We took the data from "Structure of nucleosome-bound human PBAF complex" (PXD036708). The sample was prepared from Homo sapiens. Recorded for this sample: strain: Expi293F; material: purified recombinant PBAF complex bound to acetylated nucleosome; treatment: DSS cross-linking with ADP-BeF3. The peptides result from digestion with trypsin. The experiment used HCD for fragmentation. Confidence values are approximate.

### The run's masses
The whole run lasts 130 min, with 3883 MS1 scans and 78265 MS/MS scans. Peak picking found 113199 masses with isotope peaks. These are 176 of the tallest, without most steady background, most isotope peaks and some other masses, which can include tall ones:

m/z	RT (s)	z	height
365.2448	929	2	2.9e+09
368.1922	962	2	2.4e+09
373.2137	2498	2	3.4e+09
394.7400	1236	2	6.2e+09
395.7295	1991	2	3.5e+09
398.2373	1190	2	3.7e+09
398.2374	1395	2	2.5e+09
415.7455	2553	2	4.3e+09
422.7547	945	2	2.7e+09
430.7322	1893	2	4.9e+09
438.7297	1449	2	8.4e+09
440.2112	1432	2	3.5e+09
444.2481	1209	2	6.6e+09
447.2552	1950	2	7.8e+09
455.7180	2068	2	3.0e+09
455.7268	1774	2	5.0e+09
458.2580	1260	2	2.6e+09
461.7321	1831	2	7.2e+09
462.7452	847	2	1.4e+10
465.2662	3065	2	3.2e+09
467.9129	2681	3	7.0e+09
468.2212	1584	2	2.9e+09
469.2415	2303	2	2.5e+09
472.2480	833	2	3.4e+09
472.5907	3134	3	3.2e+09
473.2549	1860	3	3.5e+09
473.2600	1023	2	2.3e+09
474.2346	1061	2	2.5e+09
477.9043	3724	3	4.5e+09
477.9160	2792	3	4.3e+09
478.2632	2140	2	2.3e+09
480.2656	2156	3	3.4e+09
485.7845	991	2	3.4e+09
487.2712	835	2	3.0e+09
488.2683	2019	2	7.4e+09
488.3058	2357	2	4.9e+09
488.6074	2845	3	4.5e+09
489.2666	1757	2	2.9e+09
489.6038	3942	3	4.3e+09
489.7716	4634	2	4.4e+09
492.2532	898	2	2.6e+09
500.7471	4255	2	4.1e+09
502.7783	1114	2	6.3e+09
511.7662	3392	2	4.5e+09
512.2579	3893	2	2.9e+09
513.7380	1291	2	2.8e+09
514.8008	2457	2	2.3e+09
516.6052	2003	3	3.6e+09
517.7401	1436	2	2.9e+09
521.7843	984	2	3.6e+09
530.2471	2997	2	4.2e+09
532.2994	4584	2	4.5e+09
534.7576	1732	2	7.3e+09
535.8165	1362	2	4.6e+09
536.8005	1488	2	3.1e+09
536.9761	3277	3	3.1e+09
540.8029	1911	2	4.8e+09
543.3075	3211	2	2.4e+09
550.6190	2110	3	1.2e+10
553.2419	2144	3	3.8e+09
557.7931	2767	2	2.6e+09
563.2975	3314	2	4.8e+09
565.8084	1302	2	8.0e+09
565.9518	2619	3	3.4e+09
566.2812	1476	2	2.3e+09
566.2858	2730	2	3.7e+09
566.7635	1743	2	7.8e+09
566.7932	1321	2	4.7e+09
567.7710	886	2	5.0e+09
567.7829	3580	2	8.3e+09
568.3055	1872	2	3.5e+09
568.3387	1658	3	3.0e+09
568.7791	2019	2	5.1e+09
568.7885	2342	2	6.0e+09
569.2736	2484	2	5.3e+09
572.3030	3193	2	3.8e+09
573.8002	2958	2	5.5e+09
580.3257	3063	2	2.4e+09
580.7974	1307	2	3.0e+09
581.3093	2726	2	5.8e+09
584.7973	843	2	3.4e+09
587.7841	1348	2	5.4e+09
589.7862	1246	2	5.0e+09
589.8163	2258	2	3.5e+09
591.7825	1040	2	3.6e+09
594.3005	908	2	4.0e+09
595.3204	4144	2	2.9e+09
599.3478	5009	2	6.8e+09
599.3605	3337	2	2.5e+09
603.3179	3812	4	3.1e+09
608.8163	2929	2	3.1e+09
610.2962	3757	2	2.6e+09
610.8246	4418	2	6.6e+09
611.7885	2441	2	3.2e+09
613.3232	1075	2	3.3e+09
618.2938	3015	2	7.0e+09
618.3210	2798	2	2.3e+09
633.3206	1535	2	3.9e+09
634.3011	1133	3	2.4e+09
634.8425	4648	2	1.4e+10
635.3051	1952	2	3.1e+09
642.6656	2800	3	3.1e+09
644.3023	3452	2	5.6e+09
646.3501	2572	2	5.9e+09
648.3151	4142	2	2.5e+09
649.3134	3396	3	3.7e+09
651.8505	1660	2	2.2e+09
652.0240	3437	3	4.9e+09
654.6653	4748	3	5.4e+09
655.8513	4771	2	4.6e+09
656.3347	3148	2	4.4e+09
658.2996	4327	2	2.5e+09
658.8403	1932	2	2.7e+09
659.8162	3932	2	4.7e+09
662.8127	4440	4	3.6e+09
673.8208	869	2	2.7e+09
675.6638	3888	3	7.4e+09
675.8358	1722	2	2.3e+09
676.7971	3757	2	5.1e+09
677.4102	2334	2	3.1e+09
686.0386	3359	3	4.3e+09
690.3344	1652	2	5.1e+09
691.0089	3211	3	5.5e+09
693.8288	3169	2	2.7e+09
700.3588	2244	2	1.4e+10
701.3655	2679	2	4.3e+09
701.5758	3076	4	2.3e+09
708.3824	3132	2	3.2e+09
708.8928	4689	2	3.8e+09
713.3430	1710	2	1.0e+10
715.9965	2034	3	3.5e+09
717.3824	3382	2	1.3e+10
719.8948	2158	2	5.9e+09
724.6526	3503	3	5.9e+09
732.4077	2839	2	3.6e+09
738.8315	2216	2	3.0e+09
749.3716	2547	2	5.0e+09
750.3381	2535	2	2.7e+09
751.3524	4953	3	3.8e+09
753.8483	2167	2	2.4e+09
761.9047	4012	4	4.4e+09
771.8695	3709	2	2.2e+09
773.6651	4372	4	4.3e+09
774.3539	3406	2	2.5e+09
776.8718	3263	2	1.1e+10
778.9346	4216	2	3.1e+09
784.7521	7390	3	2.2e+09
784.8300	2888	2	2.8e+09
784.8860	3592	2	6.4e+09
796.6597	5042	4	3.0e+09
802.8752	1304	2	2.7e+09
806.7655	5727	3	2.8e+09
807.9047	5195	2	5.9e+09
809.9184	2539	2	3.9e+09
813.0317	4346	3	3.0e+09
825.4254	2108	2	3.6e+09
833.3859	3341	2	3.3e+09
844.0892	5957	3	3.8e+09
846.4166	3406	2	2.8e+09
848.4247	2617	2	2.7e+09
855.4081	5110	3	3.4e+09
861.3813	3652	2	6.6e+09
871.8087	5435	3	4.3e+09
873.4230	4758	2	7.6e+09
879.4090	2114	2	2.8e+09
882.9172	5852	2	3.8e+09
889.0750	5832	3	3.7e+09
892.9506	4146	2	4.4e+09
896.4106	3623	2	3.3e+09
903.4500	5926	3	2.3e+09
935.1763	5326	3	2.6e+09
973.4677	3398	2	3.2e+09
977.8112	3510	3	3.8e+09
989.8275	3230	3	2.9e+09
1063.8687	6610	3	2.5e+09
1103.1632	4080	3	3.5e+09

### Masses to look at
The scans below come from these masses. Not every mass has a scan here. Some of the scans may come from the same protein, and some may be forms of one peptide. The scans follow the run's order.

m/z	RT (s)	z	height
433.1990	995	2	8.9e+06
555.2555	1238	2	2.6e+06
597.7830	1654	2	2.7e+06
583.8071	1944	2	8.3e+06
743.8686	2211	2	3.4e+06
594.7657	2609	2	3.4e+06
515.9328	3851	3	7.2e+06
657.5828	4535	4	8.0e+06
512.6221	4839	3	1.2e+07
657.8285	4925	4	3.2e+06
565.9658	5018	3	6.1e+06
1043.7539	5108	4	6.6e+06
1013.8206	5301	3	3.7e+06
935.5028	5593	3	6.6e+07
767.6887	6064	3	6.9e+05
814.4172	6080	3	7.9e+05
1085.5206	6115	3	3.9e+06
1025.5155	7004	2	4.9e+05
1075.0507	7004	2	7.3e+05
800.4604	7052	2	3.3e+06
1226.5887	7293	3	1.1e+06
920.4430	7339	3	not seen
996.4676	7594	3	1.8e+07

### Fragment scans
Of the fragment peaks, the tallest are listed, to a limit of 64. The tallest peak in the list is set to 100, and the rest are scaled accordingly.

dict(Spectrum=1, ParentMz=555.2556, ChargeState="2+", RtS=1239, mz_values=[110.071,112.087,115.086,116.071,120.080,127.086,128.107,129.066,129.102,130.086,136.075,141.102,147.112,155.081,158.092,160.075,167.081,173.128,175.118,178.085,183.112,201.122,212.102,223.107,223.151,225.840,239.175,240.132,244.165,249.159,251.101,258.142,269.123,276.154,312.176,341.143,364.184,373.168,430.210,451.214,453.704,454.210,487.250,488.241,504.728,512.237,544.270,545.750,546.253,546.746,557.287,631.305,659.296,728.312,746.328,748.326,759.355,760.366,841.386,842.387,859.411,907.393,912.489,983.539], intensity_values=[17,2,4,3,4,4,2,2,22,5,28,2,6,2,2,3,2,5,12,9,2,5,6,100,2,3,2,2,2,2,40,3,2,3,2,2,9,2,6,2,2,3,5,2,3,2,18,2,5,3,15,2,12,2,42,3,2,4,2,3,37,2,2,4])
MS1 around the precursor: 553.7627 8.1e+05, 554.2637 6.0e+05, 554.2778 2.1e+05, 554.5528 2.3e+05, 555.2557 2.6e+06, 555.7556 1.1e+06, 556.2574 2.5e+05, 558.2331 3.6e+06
Peptide: SYLSDGPNEK
Match probability: 99%
Identified fragments: 127.086 is internal GP-CO; 129.102 is y1-H2O; 130.086 is y1-NH3; 136.075 is immonium Y; 147.112 is y1; 155.081 is internal GP; 173.128 is internal LS-CO; 183.112 is internal LS-H2O; 201.122 is internal LS; 212.102 is internal PN; 223.107 is a2; 251.101 is b2; 258.142 is y2-H2O; 269.123 is internal GPN; 276.154 is y2; 341.143 is internal PNE; 364.184 is b3; 373.168 is y3-NH3; 430.210 is y8++; 451.214 is b4; 487.250 is y4; 544.270 is y5; 546.253 is precursor-H2O++; 546.746 is precursor-NH3++; 659.296 is y6; 728.312 is y7-H2O; 746.328 is y7; 842.387 is y8-NH3; 859.411 is y8

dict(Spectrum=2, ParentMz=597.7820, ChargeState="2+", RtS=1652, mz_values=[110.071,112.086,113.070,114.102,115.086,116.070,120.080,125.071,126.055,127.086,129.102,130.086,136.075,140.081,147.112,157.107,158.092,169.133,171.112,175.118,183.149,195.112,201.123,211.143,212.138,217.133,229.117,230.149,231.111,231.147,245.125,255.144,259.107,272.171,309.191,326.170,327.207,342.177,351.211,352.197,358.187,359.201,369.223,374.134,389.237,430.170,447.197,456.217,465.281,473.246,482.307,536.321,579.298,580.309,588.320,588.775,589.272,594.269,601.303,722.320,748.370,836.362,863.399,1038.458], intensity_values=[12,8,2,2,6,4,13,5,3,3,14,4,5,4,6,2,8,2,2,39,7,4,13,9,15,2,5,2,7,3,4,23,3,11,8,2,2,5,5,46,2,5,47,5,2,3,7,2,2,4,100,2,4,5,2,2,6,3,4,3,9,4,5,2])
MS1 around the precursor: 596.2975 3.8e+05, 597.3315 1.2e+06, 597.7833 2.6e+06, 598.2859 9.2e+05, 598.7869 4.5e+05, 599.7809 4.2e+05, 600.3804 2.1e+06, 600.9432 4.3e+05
Peptide: PFPDHNQSPR
Match probability: 85%
Next best: PFPDHQNSPR 10%
Identified fragments (first sequence): 110.071 is immonium H; 112.086 is immonium R-NH3; 120.080 is immonium F; 157.107 is y1-H2O; 158.092 is y1-NH3; 175.118 is y1; 217.133 is a2; 245.125 is b2; 255.144 is y2-NH3; 272.171 is y2; 342.177 is b3; 359.201 is y3; 588.775 is precursor-H2O++; 589.272 is precursor-NH3++; 594.269 is b5; 601.303 is y5; 836.362 is b7

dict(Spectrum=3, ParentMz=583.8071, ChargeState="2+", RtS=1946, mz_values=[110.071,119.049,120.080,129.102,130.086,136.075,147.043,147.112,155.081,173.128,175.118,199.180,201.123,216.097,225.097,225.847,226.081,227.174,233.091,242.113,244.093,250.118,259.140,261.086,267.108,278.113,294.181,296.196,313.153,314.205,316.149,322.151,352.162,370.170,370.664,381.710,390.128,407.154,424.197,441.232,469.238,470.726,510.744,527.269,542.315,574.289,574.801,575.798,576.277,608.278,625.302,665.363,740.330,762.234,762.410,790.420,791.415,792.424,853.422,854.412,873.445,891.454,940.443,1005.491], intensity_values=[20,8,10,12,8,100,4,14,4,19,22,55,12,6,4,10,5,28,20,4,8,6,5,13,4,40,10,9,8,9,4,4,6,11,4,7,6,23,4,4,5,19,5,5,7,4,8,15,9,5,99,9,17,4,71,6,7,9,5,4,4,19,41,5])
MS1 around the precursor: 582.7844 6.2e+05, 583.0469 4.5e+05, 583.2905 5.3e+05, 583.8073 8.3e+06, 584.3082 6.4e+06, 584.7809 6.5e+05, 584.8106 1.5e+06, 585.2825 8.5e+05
Peptide: LLSLDPSHER
Match probability: 99%
Identified fragments: 110.071 is immonium H; 175.118 is y1; 199.180 is a2; 227.174 is b2; 296.196 is b3-H2O; 313.153 is y5++; 314.205 is b3; 316.149 is internal SLD; 322.151 is internal PSH; 370.664 is y6++; 424.197 is y3-NH3; 470.726 is y8++; 527.269 is y9++; 542.315 is b5; 574.801 is precursor-H2O++; 608.278 is y5-NH3; 625.302 is y5; 740.330 is y6; 940.443 is y8

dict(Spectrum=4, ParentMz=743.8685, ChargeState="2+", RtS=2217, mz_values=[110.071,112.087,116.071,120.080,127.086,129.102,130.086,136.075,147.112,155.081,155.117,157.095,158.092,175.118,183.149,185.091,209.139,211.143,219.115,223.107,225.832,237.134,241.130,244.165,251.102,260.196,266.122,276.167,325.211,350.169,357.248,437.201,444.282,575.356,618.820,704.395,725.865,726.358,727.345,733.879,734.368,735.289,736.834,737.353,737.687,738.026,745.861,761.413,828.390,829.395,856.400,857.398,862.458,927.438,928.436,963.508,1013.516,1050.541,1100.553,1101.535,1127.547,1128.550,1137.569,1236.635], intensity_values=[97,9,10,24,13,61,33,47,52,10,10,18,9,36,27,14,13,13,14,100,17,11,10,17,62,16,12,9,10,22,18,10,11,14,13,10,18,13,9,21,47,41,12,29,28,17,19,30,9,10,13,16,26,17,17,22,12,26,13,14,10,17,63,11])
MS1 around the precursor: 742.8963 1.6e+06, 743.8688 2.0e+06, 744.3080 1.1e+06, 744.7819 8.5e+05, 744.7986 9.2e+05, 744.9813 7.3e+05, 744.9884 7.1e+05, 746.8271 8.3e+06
Peptide: SYVSSTTGESVITR
Match probability: 99%
Identified fragments: 112.087 is immonium R-NH3; 136.075 is immonium Y; 158.092 is y1-NH3; 175.118 is y1; 223.107 is a2; 251.102 is b2; 276.167 is y2; 350.169 is b3; 437.201 is b4; 575.356 is y5; 618.820 is y12++; 704.395 is y6; 761.413 is y7; 862.458 is y8; 963.508 is y9; 1050.541 is y10; 1137.569 is y11; 1236.635 is y12

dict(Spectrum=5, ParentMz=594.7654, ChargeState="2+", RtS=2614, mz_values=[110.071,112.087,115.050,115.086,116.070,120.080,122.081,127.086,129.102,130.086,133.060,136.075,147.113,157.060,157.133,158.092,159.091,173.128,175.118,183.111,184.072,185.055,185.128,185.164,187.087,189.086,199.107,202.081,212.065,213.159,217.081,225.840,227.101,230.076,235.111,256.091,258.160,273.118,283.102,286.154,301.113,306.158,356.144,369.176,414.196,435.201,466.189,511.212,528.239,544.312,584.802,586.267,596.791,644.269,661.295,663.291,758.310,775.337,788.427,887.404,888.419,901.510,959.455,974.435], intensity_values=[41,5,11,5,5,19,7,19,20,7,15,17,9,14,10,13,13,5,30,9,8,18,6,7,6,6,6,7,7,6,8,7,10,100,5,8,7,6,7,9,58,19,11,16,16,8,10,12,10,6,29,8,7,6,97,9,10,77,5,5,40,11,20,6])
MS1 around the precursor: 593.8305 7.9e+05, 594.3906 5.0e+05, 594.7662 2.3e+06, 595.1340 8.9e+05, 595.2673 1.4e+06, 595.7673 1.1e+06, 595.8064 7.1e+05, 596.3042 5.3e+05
Peptide: N(+0.98)NALNPEEMR
Match probability: 55%
Next best: NN(+0.98)ALNPEEMR 45%
Identified fragments (first sequence): 112.087 is immonium R-NH3; 157.133 is internal AL-CO; 158.092 is y1-NH3; 175.118 is y1; 185.128 is internal AL; 199.107 is internal PE-CO; 202.081 is a2; 212.065 is b2-H2O; 227.101 is internal PE; 230.076 is b2; 273.118 is a3; 283.102 is b3-H2O; 301.113 is b3; 306.158 is y2; 356.144 is internal PEE; 414.196 is b4; 435.201 is y3; 511.212 is b5-NH3; 528.239 is b5; 644.269 is y5-NH3; 661.295 is y5; 758.310 is y6-NH3; 775.337 is y6; 888.419 is y7; 959.455 is y8

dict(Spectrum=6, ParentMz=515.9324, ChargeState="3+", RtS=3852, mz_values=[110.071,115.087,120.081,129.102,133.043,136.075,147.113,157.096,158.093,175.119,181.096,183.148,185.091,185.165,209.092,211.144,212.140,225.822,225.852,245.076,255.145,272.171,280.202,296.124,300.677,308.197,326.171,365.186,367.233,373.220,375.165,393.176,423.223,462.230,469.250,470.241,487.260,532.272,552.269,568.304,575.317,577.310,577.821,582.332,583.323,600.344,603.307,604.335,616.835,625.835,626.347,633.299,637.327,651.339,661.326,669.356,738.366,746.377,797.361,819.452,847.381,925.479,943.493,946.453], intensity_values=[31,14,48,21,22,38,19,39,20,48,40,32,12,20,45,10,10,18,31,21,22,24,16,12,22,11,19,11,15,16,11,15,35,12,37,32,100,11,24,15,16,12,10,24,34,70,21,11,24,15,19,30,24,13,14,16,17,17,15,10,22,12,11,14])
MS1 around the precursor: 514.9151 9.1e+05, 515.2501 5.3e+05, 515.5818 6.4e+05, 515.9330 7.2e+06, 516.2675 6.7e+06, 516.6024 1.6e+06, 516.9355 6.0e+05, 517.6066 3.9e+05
Peptide: (-18.01)-EPSPPIDEVINTPR
Match probability: 75%
Identified fragments: 157.096 is internal PS-CO; 158.093 is y1-NH3; 175.119 is y1; 181.096 is a2; 183.148 is internal PI-CO; 185.091 is internal PS; 209.092 is b2; 211.144 is internal PI; 245.076 is internal DE; 255.145 is y2-NH3; 272.171 is y2; 296.124 is b3; 300.677 is y5++; 308.197 is internal PPI; 326.171 is internal PID; 373.220 is y3; 375.165 is b4-H2O; 393.176 is b4; 423.223 is internal PPID; 469.250 is y4-H2O; 470.241 is y4-NH3; 487.260 is y4; 552.269 is internal PPIDE; 568.304 is y10-H2O++; 575.317 is a6; 577.310 is y10++; 582.332 is y5-H2O; 583.323 is y5-NH3; 600.344 is y5; 603.307 is b6; 616.835 is y11-H2O++; 625.835 is y11++; 651.339 is internal PPIDEV; 669.356 is y12++; 847.381 is b8; 925.479 is y8-H2O; 943.493 is y8; 946.453 is b9

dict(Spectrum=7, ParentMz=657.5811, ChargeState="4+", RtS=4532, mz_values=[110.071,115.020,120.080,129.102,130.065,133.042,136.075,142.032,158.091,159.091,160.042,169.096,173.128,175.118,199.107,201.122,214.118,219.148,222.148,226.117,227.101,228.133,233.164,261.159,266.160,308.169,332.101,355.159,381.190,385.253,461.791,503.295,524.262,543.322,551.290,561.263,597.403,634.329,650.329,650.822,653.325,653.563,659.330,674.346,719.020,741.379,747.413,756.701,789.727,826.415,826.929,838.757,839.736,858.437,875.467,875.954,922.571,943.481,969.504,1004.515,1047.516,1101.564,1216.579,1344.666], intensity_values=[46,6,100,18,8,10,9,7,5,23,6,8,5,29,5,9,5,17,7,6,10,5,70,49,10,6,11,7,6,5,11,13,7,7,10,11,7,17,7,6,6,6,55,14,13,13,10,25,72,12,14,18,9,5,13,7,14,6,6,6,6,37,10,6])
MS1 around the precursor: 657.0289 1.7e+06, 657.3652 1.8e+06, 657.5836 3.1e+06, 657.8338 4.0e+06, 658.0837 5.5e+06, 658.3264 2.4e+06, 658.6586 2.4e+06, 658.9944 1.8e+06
Peptide: IFVNGC(+57.02)WVGIHKDPEQLMNTLR
Match probability: 99%
Identified fragments: 110.071 is immonium H; 120.080 is immonium F; 133.042 is immonium C(cam); 158.091 is y1-NH3; 159.091 is immonium W; 175.118 is y1; 199.107 is internal PE-CO; 214.118 is internal VN; 227.101 is internal PE; 233.164 is a2; 261.159 is b2; 266.160 is internal HK; 308.169 is internal GIH; 332.101 is internal NGC(+57.02); 355.159 is internal PEQ; 503.295 is y4; 551.290 is y9++; 634.329 is y5; 653.325 is precursor-NH3++++; 741.379 is y12++; 747.413 is y6; 756.701 is y19+++; 789.727 is y20+++; 838.757 is y21+++; 858.437 is y7-NH3; 875.467 is y7; 875.954 is y15++; 1004.515 is y8; 1101.564 is y9; 1216.579 is y10

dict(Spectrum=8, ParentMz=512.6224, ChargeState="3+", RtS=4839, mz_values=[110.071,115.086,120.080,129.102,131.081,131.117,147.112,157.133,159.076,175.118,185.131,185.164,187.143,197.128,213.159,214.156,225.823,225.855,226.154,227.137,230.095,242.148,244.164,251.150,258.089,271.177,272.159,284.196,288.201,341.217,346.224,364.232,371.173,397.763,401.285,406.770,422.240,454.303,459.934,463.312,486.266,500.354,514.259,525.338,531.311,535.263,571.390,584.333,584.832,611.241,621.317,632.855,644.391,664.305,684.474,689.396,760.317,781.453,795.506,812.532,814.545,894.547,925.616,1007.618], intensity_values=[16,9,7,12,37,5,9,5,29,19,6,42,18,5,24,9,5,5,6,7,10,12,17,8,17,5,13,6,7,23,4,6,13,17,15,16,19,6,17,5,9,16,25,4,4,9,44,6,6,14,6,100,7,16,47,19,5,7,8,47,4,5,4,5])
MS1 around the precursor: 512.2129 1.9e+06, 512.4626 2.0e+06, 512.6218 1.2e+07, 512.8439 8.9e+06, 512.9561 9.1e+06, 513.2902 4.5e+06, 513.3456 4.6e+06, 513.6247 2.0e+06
Peptide: SALPC(+57.02)LLHLLSSPK
Match probability: 99%
Identified fragments: 110.071 is immonium H; 129.102 is y1-H2O; 131.081 is a2; 147.112 is y1; 159.076 is b2; 226.154 is y2-H2O; 227.137 is y2-NH3; 244.164 is y2; 272.159 is b3; 364.232 is internal LLH; 371.173 is internal LPC(+57.02); 422.240 is y11+++; 459.934 is y12+++; 531.311 is y5; 584.333 is y10++; 584.832 is y10++ isotope; 621.317 is internal PC(+57.02)LLH; 632.855 is y11++; 644.391 is y6; 689.396 is y12++; 781.453 is y7; 1007.618 is y9

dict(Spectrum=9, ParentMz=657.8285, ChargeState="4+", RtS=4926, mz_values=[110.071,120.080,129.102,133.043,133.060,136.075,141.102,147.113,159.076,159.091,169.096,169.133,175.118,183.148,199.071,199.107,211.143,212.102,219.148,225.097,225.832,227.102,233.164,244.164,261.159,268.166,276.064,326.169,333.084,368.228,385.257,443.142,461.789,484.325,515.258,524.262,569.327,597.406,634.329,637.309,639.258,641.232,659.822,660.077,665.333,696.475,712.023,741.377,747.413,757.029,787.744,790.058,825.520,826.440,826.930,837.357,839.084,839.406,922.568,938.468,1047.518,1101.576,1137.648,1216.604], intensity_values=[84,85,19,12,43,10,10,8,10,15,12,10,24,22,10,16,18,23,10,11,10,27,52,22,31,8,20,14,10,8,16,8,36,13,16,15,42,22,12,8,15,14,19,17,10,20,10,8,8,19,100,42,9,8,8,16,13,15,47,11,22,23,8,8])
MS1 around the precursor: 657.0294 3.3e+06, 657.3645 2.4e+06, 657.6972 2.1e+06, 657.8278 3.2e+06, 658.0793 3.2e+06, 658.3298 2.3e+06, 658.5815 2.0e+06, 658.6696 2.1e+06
Against scan 7, this peptide measures about 0.99 Da heavier. Recurring here: that scan's b2, y1, y5, y6, y9, y10 and y12++. Moved by the same mass, divided by the ion's charge: that scan's y19+++ to 757.029, y20+++ to 790.058, y21+++ to 839.084.
Peptide: IFVN(+0.98)GC(+57.02)WVGIHKDPEQLMNTLR
Match probability: 80%
Identified fragments: 110.071 is immonium H; 120.080 is immonium F; 133.043 is immonium C(cam); 159.091 is immonium W; 175.118 is y1; 233.164 is a2; 261.159 is b2; 333.084 is internal N(+0.98)GC(+57.02); 515.258 is b5-NH3; 634.329 is y5; 741.377 is y12++; 747.413 is y6; 757.029 is y19+++; 790.058 is y20+++; 826.440 is y14++; 839.084 is y21+++; 1101.576 is y9; 1216.604 is y10

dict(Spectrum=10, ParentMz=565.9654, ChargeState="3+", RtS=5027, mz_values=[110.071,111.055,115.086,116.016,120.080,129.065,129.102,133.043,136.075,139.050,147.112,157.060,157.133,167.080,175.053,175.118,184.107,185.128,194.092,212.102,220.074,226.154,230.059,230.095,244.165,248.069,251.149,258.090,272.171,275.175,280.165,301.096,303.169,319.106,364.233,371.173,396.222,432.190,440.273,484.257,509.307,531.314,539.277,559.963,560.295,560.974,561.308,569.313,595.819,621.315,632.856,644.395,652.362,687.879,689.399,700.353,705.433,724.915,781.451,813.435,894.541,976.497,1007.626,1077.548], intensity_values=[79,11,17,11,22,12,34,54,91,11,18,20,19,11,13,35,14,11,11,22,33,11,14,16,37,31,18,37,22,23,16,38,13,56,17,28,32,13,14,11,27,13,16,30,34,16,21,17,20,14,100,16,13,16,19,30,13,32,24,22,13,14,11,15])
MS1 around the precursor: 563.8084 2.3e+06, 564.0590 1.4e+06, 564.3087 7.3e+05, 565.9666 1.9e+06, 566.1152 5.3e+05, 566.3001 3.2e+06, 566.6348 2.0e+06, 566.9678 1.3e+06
Against scan 8, the neutral mass is about 160.03 Da heavier. Recurring here: that scan's y1, y2, y5, y6, y7, y9, y11++ and y12++. Moved by the same mass: that scan's b2 to 319.106 (b3 here), b3 to 432.190 (b4 here).
Peptide: C(+57.02)SALPC(+57.02)LLHLLSSPK
Match probability: 99%
Identified fragments: 110.071 is immonium H; 129.102 is y1-H2O; 133.043 is a1; 147.112 is y1; 157.133 is internal AL-CO; 185.128 is internal AL; 220.074 is a2; 226.154 is y2-H2O; 230.059 is b2-H2O; 230.095 is internal PC(+57.02)-CO; 244.165 is y2; 248.069 is b2; 251.149 is internal LH; 258.090 is internal PC(+57.02); 301.096 is b3-H2O; 319.106 is b3; 364.233 is internal LLH; 371.173 is internal LPC(+57.02); 432.190 is b4; 484.257 is internal LPC(+57.02)L; 531.314 is y5; 559.963 is precursor-H2O+++; 560.295 is precursor-NH3+++; 621.315 is internal PC(+57.02)LLH; 632.856 is y11++; 644.395 is y6; 689.399 is y12++; 724.915 is y13++; 781.451 is y7; 894.541 is y8; 1007.626 is y9

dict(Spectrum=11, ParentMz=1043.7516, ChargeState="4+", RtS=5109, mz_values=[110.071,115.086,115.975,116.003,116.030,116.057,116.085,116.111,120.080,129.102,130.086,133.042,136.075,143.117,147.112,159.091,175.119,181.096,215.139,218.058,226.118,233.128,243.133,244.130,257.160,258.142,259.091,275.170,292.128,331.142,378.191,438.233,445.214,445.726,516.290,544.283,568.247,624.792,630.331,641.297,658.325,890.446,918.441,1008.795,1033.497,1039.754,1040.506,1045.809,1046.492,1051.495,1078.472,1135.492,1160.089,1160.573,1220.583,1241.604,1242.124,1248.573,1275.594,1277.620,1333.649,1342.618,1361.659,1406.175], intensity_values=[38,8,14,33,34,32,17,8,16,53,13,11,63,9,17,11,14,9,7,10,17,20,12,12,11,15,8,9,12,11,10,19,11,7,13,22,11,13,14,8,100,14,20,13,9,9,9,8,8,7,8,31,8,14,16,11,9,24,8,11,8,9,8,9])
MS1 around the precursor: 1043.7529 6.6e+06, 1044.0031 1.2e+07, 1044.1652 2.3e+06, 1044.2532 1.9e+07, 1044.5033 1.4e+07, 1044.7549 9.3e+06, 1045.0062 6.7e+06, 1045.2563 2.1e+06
Peptide: RSGSGVNPYC(+57.02)GLIEEAYGLDKIEFLQSHENQEIYQK
Match probability: 90%
Identified fragments: 110.071 is immonium H; 120.080 is immonium F; 129.102 is y1-H2O; 130.086 is y1-NH3; 133.042 is immonium C(cam); 136.075 is immonium Y; 147.112 is y1; 215.139 is internal IE-CO; 218.058 is internal C(+57.02)G; 243.133 is internal IE; 244.130 is internal DK; 257.160 is y2-H2O; 258.142 is y2-NH3; 259.091 is internal EE; 275.170 is y2; 292.128 is internal YQ; 331.142 is internal C(+57.02)GL; 378.191 is b8++; 438.233 is y3; 445.214 is b5; 516.290 is a6; 544.283 is b6; 568.247 is b11++; 624.792 is b12++; 630.331 is a7; 641.297 is b7-NH3; 658.325 is b7; 890.446 is a9; 918.441 is b9; 1033.497 is y8-H2O; 1051.495 is y8; 1078.472 is b10; 1135.492 is b11; 1160.089 is y19++; 1220.583 is a12; 1241.604 is y20++; 1248.573 is b12; 1275.594 is y10; 1361.659 is b13; 1406.175 is y23++

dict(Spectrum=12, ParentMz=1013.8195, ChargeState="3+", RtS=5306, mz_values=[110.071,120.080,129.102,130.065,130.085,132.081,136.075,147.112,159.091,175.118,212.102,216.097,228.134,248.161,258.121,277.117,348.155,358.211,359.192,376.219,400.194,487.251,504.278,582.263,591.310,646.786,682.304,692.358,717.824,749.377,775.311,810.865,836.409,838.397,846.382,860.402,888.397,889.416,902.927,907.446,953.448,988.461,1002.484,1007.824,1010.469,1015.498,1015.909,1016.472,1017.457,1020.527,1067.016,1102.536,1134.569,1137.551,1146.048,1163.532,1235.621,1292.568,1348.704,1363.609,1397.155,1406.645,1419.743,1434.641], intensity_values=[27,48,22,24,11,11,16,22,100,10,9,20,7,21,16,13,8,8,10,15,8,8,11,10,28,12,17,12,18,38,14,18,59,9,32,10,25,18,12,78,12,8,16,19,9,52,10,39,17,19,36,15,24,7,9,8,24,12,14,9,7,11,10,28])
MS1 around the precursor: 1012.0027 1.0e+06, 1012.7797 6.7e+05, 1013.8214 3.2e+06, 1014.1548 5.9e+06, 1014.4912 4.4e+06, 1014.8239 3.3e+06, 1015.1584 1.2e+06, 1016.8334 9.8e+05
Peptide: RNENC(+57.02)TLQFEAAWALTNIASGTSQQTK
Match probability: 99%
Identified fragments: 120.080 is immonium F; 129.102 is y1-H2O; 130.085 is y1-NH3; 147.112 is y1; 159.091 is immonium W; 216.097 is internal TN; 228.134 is internal NI; 248.161 is y2; 258.121 is internal AW; 277.117 is internal FE; 348.155 is internal FEA; 358.211 is y3-H2O; 359.192 is y3-NH3; 376.219 is y3; 400.194 is b3; 487.251 is y4-NH3; 504.278 is y4; 582.263 is b9++; 591.310 is y5; 646.786 is b10++; 682.304 is b11++; 692.358 is y6; 717.824 is b12++; 749.377 is y7; 775.311 is b6; 810.865 is b13++; 836.409 is y8; 846.382 is b14++; 860.402 is a7; 888.397 is b7; 902.927 is b15++; 907.446 is y9; 953.448 is b16++; 1007.824 is precursor-H2O+++; 1010.469 is b17++; 1020.527 is y10; 1067.016 is b18++; 1102.536 is b19++; 1134.569 is y11; 1146.048 is b20++; 1163.532 is b9; 1235.621 is y12; 1292.568 is b10; 1348.704 is y13; 1363.609 is b11; 1406.645 is a12; 1419.743 is y14; 1434.641 is b12

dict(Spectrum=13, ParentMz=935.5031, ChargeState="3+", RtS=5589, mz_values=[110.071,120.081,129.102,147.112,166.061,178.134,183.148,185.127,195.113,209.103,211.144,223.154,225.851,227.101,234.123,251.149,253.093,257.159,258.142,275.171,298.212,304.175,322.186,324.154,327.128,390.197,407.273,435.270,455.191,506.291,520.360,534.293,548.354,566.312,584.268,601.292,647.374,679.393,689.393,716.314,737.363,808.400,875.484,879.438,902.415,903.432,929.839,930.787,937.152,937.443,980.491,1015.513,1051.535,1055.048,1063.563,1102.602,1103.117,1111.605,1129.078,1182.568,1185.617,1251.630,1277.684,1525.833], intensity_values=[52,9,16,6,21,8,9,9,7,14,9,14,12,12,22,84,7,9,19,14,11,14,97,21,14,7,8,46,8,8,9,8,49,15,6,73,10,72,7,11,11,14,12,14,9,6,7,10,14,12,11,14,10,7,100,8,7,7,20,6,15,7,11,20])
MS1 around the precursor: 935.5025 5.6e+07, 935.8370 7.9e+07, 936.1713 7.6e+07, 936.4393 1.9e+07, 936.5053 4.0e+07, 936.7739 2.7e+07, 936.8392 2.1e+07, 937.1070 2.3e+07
Peptide: not identified
Part of the spectrum fits: EKLC(+57.02)YVALDFEQEMATAASSSSLEK, charge 3, m/z 936.44; its peaks: 147.112 is y1; 737.363 is y7; 808.400 is y8; 879.438 is y9; 980.491 is y10; 1182.568 is y12

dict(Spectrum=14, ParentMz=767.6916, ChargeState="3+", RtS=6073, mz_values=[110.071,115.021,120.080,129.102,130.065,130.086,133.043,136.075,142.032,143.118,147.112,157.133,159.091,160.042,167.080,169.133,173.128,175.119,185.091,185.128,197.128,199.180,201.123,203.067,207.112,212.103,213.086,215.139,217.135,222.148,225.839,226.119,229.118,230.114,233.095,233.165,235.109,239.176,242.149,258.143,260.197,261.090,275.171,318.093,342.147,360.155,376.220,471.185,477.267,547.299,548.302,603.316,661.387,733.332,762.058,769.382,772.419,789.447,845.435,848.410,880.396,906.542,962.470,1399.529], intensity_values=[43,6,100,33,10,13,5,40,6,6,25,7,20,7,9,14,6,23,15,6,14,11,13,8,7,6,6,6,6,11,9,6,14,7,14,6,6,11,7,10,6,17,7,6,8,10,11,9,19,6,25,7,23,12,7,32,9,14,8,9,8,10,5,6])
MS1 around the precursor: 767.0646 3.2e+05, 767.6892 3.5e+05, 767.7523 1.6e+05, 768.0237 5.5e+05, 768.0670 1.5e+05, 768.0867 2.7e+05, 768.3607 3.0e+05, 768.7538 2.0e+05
Peptide: EMVEMLFSDDSDLQLATTQK
Match probability: 99%
Identified fragments: 120.080 is immonium F; 129.102 is y1-H2O; 130.086 is y1-NH3; 147.112 is y1; 157.133 is internal LA-CO; 185.128 is internal LA; 201.123 is internal VE-CO; 203.067 is internal SD; 207.112 is internal FS-CO; 212.103 is internal TQ-H2O; 229.118 is internal VE; 230.114 is internal TQ; 233.095 is a2; 235.109 is internal FS; 242.149 is internal LQ; 258.143 is y2-NH3; 261.090 is b2; 275.171 is y2; 318.093 is internal SDD; 342.147 is b3-H2O; 360.155 is b3; 376.220 is y3; 471.185 is b4-H2O; 477.267 is y4; 548.302 is y5; 661.387 is y6; 733.332 is b6; 772.419 is y7-NH3; 789.447 is y7; 880.396 is b7; 1399.529 is b12

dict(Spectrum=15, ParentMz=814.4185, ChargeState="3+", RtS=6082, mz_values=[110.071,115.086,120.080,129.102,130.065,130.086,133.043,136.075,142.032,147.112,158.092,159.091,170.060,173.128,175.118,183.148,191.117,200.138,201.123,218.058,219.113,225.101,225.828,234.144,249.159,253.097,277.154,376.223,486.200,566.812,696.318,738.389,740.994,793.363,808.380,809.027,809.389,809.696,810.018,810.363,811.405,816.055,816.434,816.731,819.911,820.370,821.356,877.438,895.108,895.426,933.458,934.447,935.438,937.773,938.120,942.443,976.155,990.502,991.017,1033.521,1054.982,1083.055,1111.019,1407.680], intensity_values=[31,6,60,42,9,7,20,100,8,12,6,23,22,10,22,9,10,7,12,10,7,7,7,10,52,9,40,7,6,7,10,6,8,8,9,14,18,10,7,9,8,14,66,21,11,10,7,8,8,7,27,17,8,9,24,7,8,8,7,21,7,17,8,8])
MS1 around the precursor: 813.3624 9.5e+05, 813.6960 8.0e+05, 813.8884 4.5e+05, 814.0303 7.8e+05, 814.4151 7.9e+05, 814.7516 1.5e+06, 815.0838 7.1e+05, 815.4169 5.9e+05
Peptide: YLVSLGC(+57.02)IKPLC(+57.02)DLLTVM(+15.99)DSK
Match probability: 90%
Identified fragments: 129.102 is y1-H2O; 130.086 is y1-NH3; 133.043 is immonium C(cam); 136.075 is immonium Y; 147.112 is y1; 234.144 is y2; 249.159 is a2; 277.154 is b2; 376.223 is b3; 486.200 is internal PLC(+57.02)D; 696.318 is y6; 933.458 is y16++; 1033.521 is y18++; 1083.055 is y19++; 1407.680 is y12

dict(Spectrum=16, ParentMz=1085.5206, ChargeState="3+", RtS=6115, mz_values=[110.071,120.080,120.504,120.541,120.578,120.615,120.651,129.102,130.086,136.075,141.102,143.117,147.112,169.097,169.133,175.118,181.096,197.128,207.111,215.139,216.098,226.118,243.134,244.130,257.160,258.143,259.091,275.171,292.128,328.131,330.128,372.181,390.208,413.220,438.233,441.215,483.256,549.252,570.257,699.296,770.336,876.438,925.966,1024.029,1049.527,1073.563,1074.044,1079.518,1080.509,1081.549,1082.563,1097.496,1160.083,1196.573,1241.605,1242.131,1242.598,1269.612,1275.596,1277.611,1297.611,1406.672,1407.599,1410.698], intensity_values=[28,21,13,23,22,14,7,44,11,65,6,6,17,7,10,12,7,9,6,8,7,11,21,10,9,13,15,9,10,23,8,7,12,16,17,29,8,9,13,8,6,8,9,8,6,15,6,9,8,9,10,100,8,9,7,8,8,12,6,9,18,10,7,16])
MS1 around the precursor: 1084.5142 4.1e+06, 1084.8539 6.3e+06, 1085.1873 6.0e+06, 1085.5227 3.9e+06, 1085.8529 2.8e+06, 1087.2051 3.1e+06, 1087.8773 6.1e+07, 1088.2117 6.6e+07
Relative to scan 11, the neutral mass is about 917.44 Da lighter. The peaks in common include scan 11's y1, y2, y3, y10, y19++ and y20++.
Peptide: C(+57.02)GLIEEAYGLDKIEFLQSHENQEIYQK
Match probability: 60%
Identified fragments: 110.071 is immonium H; 120.080 is immonium F; 129.102 is y1-H2O; 130.086 is y1-NH3; 136.075 is immonium Y; 147.112 is y1; 257.160 is y2-H2O; 258.143 is y2-NH3; 275.171 is y2; 292.128 is internal AYG; 330.128 is internal EEA; 438.233 is y3; 1079.518 is precursor-H2O+++; 1160.083 is y19++; 1241.605 is y20++; 1275.596 is y10

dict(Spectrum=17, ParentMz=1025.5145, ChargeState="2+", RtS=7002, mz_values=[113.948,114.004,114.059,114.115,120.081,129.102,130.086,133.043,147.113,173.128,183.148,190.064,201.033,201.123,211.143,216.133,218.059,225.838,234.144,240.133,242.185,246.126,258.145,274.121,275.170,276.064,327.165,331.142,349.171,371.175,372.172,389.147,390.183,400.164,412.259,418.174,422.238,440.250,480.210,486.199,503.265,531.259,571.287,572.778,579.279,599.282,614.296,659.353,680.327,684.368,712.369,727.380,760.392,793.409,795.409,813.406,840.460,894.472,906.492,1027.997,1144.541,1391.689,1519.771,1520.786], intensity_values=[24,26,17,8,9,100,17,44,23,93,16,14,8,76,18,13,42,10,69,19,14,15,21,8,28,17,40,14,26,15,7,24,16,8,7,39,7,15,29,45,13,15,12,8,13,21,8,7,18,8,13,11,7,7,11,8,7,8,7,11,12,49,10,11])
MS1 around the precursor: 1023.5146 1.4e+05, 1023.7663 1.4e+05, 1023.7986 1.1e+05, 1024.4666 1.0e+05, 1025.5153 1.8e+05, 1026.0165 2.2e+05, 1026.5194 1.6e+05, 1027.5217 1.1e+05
Peptide: SLGC(+57.02)IKPLC(+57.02)DLLTVMDSK
Match probability: 99%
Identified fragments: 129.102 is y1-H2O; 130.086 is y1-NH3; 133.043 is immonium C(cam); 147.113 is y1; 173.128 is a2; 183.148 is internal PL-CO; 190.064 is internal GC(+57.02)-CO; 201.123 is b2; 211.143 is internal PL; 216.133 is y2-H2O; 218.059 is internal GC(+57.02); 234.144 is y2; 240.133 is b3-H2O; 242.185 is internal IK; 246.126 is internal C(+57.02)I-CO; 258.145 is b3; 274.121 is internal C(+57.02)I; 276.064 is internal C(+57.02)D; 331.142 is internal LGC(+57.02); 349.171 is y3; 371.175 is internal PLC(+57.02); 389.147 is internal LC(+57.02)D; 400.164 is b4-H2O; 418.174 is b4; 480.210 is y4; 486.199 is internal PLC(+57.02)D; 503.265 is a5; 531.259 is b5; 572.778 is b10++; 579.279 is y5; 599.282 is internal PLC(+57.02)DL; 659.353 is b6; 680.327 is y6; 712.369 is internal PLC(+57.02)DLL; 727.380 is b13-H2O++; 760.392 is y13++; 793.409 is y7; 906.492 is y8; 1144.541 is b10; 1391.689 is y12; 1519.771 is y13; 1520.786 is y13 isotope

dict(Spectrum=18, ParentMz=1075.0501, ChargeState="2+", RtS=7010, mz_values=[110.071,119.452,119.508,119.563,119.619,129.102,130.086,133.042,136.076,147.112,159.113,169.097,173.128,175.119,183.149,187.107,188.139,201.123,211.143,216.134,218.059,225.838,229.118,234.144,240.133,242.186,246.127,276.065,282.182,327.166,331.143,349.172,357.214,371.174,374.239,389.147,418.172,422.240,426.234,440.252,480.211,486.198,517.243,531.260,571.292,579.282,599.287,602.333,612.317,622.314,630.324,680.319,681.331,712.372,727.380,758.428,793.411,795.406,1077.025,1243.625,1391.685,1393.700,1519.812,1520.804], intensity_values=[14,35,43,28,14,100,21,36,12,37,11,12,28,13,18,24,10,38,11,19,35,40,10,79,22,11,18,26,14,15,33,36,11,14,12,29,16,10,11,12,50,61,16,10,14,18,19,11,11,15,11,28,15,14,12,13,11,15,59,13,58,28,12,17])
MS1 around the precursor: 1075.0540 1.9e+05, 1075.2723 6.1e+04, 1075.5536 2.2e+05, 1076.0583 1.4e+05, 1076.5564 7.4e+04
Compared with scan 17, this peptide measures about 99.07 Da heavier. The two peak together, so the shorter may have broken off the longer in the ion source. Shared peaks include that scan's y1, y2, y3, y4, y5, y6, y7 and y12. Shifted by that mass: that scan's b3 to 357.214 (b4 here), b4 to 517.243 (b5 here), b5 to 630.324 (b6 here), b6 to 758.428 (b7 here), b10 to 1243.625 (b11 here).
Peptide: VSLGC(+57.02)IKPLC(+57.02)DLLTVMDSK
Match probability: 99%
Identified fragments: 129.102 is y1-H2O; 130.086 is y1-NH3; 133.042 is immonium C(cam); 147.112 is y1; 159.113 is a2; 169.097 is b2-H2O; 187.107 is b2; 216.134 is y2-H2O; 234.144 is y2; 282.182 is b3-H2O; 331.143 is internal LGC(+57.02); 349.172 is y3; 357.214 is b4; 371.174 is internal PLC(+57.02); 389.147 is internal LC(+57.02)D; 418.172 is internal SLGC(+57.02); 480.211 is y4; 486.198 is internal PLC(+57.02)D; 517.243 is b5; 579.282 is y5; 599.287 is internal PLC(+57.02)DL; 602.333 is a6; 612.317 is b6-H2O; 622.314 is b11++; 630.324 is b6; 680.319 is y6; 712.372 is internal PLC(+57.02)DLL; 758.428 is b7; 793.411 is y7; 1243.625 is b11; 1391.685 is y12

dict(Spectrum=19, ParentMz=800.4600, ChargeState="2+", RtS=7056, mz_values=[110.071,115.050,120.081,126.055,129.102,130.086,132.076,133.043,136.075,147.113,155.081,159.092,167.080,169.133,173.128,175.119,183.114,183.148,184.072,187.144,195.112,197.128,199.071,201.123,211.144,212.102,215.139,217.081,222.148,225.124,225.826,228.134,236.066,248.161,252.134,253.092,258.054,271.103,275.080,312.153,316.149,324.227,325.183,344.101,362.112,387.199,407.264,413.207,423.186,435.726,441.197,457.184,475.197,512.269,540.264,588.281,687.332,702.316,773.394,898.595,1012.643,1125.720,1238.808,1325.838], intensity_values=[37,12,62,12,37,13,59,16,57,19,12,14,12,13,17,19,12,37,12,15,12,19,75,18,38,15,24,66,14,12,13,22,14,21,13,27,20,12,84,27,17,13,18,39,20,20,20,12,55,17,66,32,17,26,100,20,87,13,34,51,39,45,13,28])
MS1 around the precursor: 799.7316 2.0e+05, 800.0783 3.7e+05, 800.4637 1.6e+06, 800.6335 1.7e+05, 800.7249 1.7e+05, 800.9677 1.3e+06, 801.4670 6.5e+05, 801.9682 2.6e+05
Peptide: NC(+57.02)SILNPLLTLLTK
Match probability: 99%
Identified fragments: 129.102 is y1-H2O; 130.086 is y1-NH3; 133.043 is immonium C(cam); 147.113 is y1; 248.161 is y2; 258.054 is b2-NH3; 275.080 is b2; 324.227 is internal PLL; 344.101 is b3-H2O; 362.112 is b3; 457.184 is b4-H2O; 475.197 is b4; 588.281 is b5; 702.316 is b6; 898.595 is y8; 1012.643 is y9; 1125.720 is y10; 1238.808 is y11; 1325.838 is y12

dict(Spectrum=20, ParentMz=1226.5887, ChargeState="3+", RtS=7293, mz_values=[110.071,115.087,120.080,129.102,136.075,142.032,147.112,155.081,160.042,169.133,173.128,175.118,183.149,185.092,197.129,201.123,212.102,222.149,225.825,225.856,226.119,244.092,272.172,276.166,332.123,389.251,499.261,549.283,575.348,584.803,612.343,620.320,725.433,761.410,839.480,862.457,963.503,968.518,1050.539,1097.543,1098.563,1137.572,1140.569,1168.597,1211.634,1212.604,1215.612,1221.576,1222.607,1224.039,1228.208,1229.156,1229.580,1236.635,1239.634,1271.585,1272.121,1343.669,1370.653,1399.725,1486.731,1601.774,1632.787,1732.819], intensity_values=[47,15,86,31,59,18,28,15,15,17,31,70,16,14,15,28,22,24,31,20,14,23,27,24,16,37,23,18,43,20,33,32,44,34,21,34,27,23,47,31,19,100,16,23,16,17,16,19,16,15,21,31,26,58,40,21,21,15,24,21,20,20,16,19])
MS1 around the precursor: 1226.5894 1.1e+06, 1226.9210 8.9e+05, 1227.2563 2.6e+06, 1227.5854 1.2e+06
Relative to scan 4, this peptide measures about 2191.02 Da heavier. Recurring here: scan 4's y2, y5, y7, y8, y9, y10, y11 and y12.
Peptide: RNVELINEEAAMFDSLLMDSYVSSTTGESVITR
Match probability: 99%
Identified fragments: 120.080 is immonium F; 136.075 is immonium Y; 173.128 is internal SL-CO; 175.118 is y1; 201.123 is internal SL; 244.092 is internal NE; 276.166 is y2; 389.251 is y3; 499.261 is b4; 549.283 is b9++; 575.348 is y5; 584.803 is b10++; 612.343 is b5; 620.320 is b11++; 725.433 is b6; 761.410 is y7; 839.480 is b7; 862.457 is y8; 963.503 is y9; 968.518 is b8; 1050.539 is y10; 1097.543 is b9; 1137.572 is y11; 1168.597 is b10; 1211.634 is a11; 1221.576 is b21++; 1222.607 is b11-NH3; 1236.635 is y12; 1239.634 is b11; 1370.653 is b12; 1399.725 is y13; 1486.731 is y14; 1601.774 is y15; 1632.787 is b14; 1732.819 is y16

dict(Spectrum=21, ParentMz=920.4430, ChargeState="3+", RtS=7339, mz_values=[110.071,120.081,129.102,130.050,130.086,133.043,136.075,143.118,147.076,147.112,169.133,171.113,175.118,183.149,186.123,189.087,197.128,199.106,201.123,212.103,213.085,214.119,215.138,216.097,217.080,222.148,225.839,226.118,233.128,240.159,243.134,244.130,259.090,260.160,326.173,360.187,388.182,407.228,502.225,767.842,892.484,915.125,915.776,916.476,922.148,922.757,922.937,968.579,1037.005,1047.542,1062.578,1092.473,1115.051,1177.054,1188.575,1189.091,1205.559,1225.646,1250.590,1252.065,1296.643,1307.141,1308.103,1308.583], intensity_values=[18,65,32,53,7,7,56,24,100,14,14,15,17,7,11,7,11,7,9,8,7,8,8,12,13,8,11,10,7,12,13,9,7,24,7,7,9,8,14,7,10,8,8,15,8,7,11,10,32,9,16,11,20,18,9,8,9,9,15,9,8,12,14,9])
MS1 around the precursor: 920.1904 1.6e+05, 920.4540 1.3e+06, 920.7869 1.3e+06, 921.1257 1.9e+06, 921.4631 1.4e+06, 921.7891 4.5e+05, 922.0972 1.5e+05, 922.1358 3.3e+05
Peptide: SGSGVNPYC(+57.02)GLIEEAYGLDKIEFLQ
Match probability: 90%
Identified fragments: 120.081 is immonium F; 130.050 is y1-NH3; 133.043 is immonium C(cam); 136.075 is immonium Y; 143.118 is internal GL-CO; 147.076 is y1; 171.113 is internal GL; 186.123 is internal VN-CO; 212.103 is internal NP; 214.119 is internal VN; 243.134 is y2-NH3; 244.130 is internal DK; 259.090 is internal EE; 260.160 is y2; 360.187 is a5; 388.182 is b5; 407.228 is y3; 502.225 is b6; 892.484 is y7; 1062.578 is y9; 1092.473 is b11; 1177.054 is b22++; 1205.559 is b12; 1225.646 is y10; 1250.590 is b23++; 1307.141 is b24++

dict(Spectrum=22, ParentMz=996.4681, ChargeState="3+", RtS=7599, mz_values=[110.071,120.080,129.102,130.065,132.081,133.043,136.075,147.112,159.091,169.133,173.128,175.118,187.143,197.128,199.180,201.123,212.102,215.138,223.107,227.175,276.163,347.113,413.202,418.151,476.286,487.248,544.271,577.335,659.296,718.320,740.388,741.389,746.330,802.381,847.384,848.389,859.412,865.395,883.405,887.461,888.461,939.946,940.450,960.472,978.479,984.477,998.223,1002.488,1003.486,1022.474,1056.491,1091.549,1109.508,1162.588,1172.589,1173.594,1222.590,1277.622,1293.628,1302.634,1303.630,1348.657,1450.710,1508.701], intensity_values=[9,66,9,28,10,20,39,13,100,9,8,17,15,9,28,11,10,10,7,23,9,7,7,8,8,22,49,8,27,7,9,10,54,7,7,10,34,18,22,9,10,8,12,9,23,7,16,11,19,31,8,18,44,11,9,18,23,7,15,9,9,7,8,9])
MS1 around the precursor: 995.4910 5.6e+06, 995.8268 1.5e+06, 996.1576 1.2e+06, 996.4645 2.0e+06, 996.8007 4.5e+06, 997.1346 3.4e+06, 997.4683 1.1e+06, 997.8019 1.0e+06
Against scan 1, this peptide measures about 1877.89 Da heavier. Shared peaks include scan 1's y1, y4, y5, y6, y7 and y8.
Peptide: LLFSSDSDLLADAC(+57.02)WALSYLSDGPNEK
Match probability: 99%
Identified fragments: 120.080 is immonium F; 129.102 is y1-H2O; 133.043 is immonium C(cam); 136.075 is immonium Y; 147.112 is y1; 159.091 is immonium W; 173.128 is internal LS-CO; 199.180 is a2; 201.123 is internal LS; 212.102 is internal PN; 227.175 is b2; 418.151 is internal AC(+57.02)W; 487.248 is y4; 544.271 is y5; 659.296 is y6; 746.330 is y7; 847.384 is b8-H2O; 859.412 is y8; 865.395 is b8; 960.472 is b9-H2O; 978.479 is b9; 1022.474 is y9; 1091.549 is b10; 1109.508 is y10; 1162.588 is b11; 1222.590 is y11; 1277.622 is b12; 1293.628 is y12; 1348.657 is b13; 1508.701 is b14

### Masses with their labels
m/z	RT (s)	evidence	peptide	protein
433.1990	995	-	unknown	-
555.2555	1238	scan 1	SYLSDGPNEK	KPNA6
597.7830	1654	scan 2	PFPDHNQSPR	POLR2B
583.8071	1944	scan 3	LLSLDPSHER	P4HA2
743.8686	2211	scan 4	SYVSSTTGESVITR	KPNA6
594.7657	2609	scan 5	N(+0.98)NALNPEEMR (site uncertain)	KPNA6
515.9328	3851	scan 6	(-18.01)-EPSPPIDEVINTPR (uncertain)	KPNA6, if the peptide is right
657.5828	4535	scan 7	IFVNGC(+57.02)WVGIHKDPEQLMNTLR	POLR2B
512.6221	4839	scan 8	SALPC(+57.02)LLHLLSSPK	KPNA6 (or a close relative)
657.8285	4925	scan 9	IFVN(+0.98)GC(+57.02)WVGIHKDPEQLMNTLR (uncertain)	POLR2B, if the peptide is right
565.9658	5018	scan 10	C(+57.02)SALPC(+57.02)LLHLLSSPK	KPNA6 (or a close relative)
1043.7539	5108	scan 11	RSGSGVNPYC(+57.02)GLIEEAYGLDKIEFLQSHENQEIYQK	KPNA6
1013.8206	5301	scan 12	RNENC(+57.02)TLQFEAAWALTNIASGTSQQTK	KPNA6
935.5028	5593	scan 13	unknown	-
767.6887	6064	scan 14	EMVEMLFSDDSDLQLATTQK	KPNA6
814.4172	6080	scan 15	YLVSLGC(+57.02)IKPLC(+57.02)DLLTVM(+15.99)DSK	KPNA6
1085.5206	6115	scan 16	C(+57.02)GLIEEAYGLDKIEFLQSHENQEIYQK (uncertain)	KPNA6, if the peptide is right
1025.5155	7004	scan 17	SLGC(+57.02)IKPLC(+57.02)DLLTVMDSK	KPNA6
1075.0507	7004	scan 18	VSLGC(+57.02)IKPLC(+57.02)DLLTVMDSK	KPNA6
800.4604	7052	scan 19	NC(+57.02)SILNPLLTLLTK	KPNA6
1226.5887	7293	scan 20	RNVELINEEAAMFDSLLMDSYVSSTTGESVITR	KPNA6
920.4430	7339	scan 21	SGSGVNPYC(+57.02)GLIEEAYGLDKIEFLQ	KPNA6
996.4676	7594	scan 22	LLFSSDSDLLADAC(+57.02)WALSYLSDGPNEK	KPNA6

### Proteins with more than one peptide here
- Scans 1, 4, 5, 8, 10, 11, 12, 14, 15, 17, 18, 19, 20, 21 and 22: 15 peptides of Importin subunit alpha-7 (KPNA6, O60684). These scans cover residues 19-28, 51-103, 135-161, 207-220, 260-286, 335-349, 416-436 and 458-493 of its 536 residues. 2 of the peptides could also come from a close relative. Scans 6 and 16 may belong here too.
- Scans 2 and 7: 2 peptides of DNA-directed RNA polymerase II subunit RPB2 (POLR2B, P30876). These scans cover residues 567-588 and 712-721 of its 1174 residues. Scan 9 may belong here too.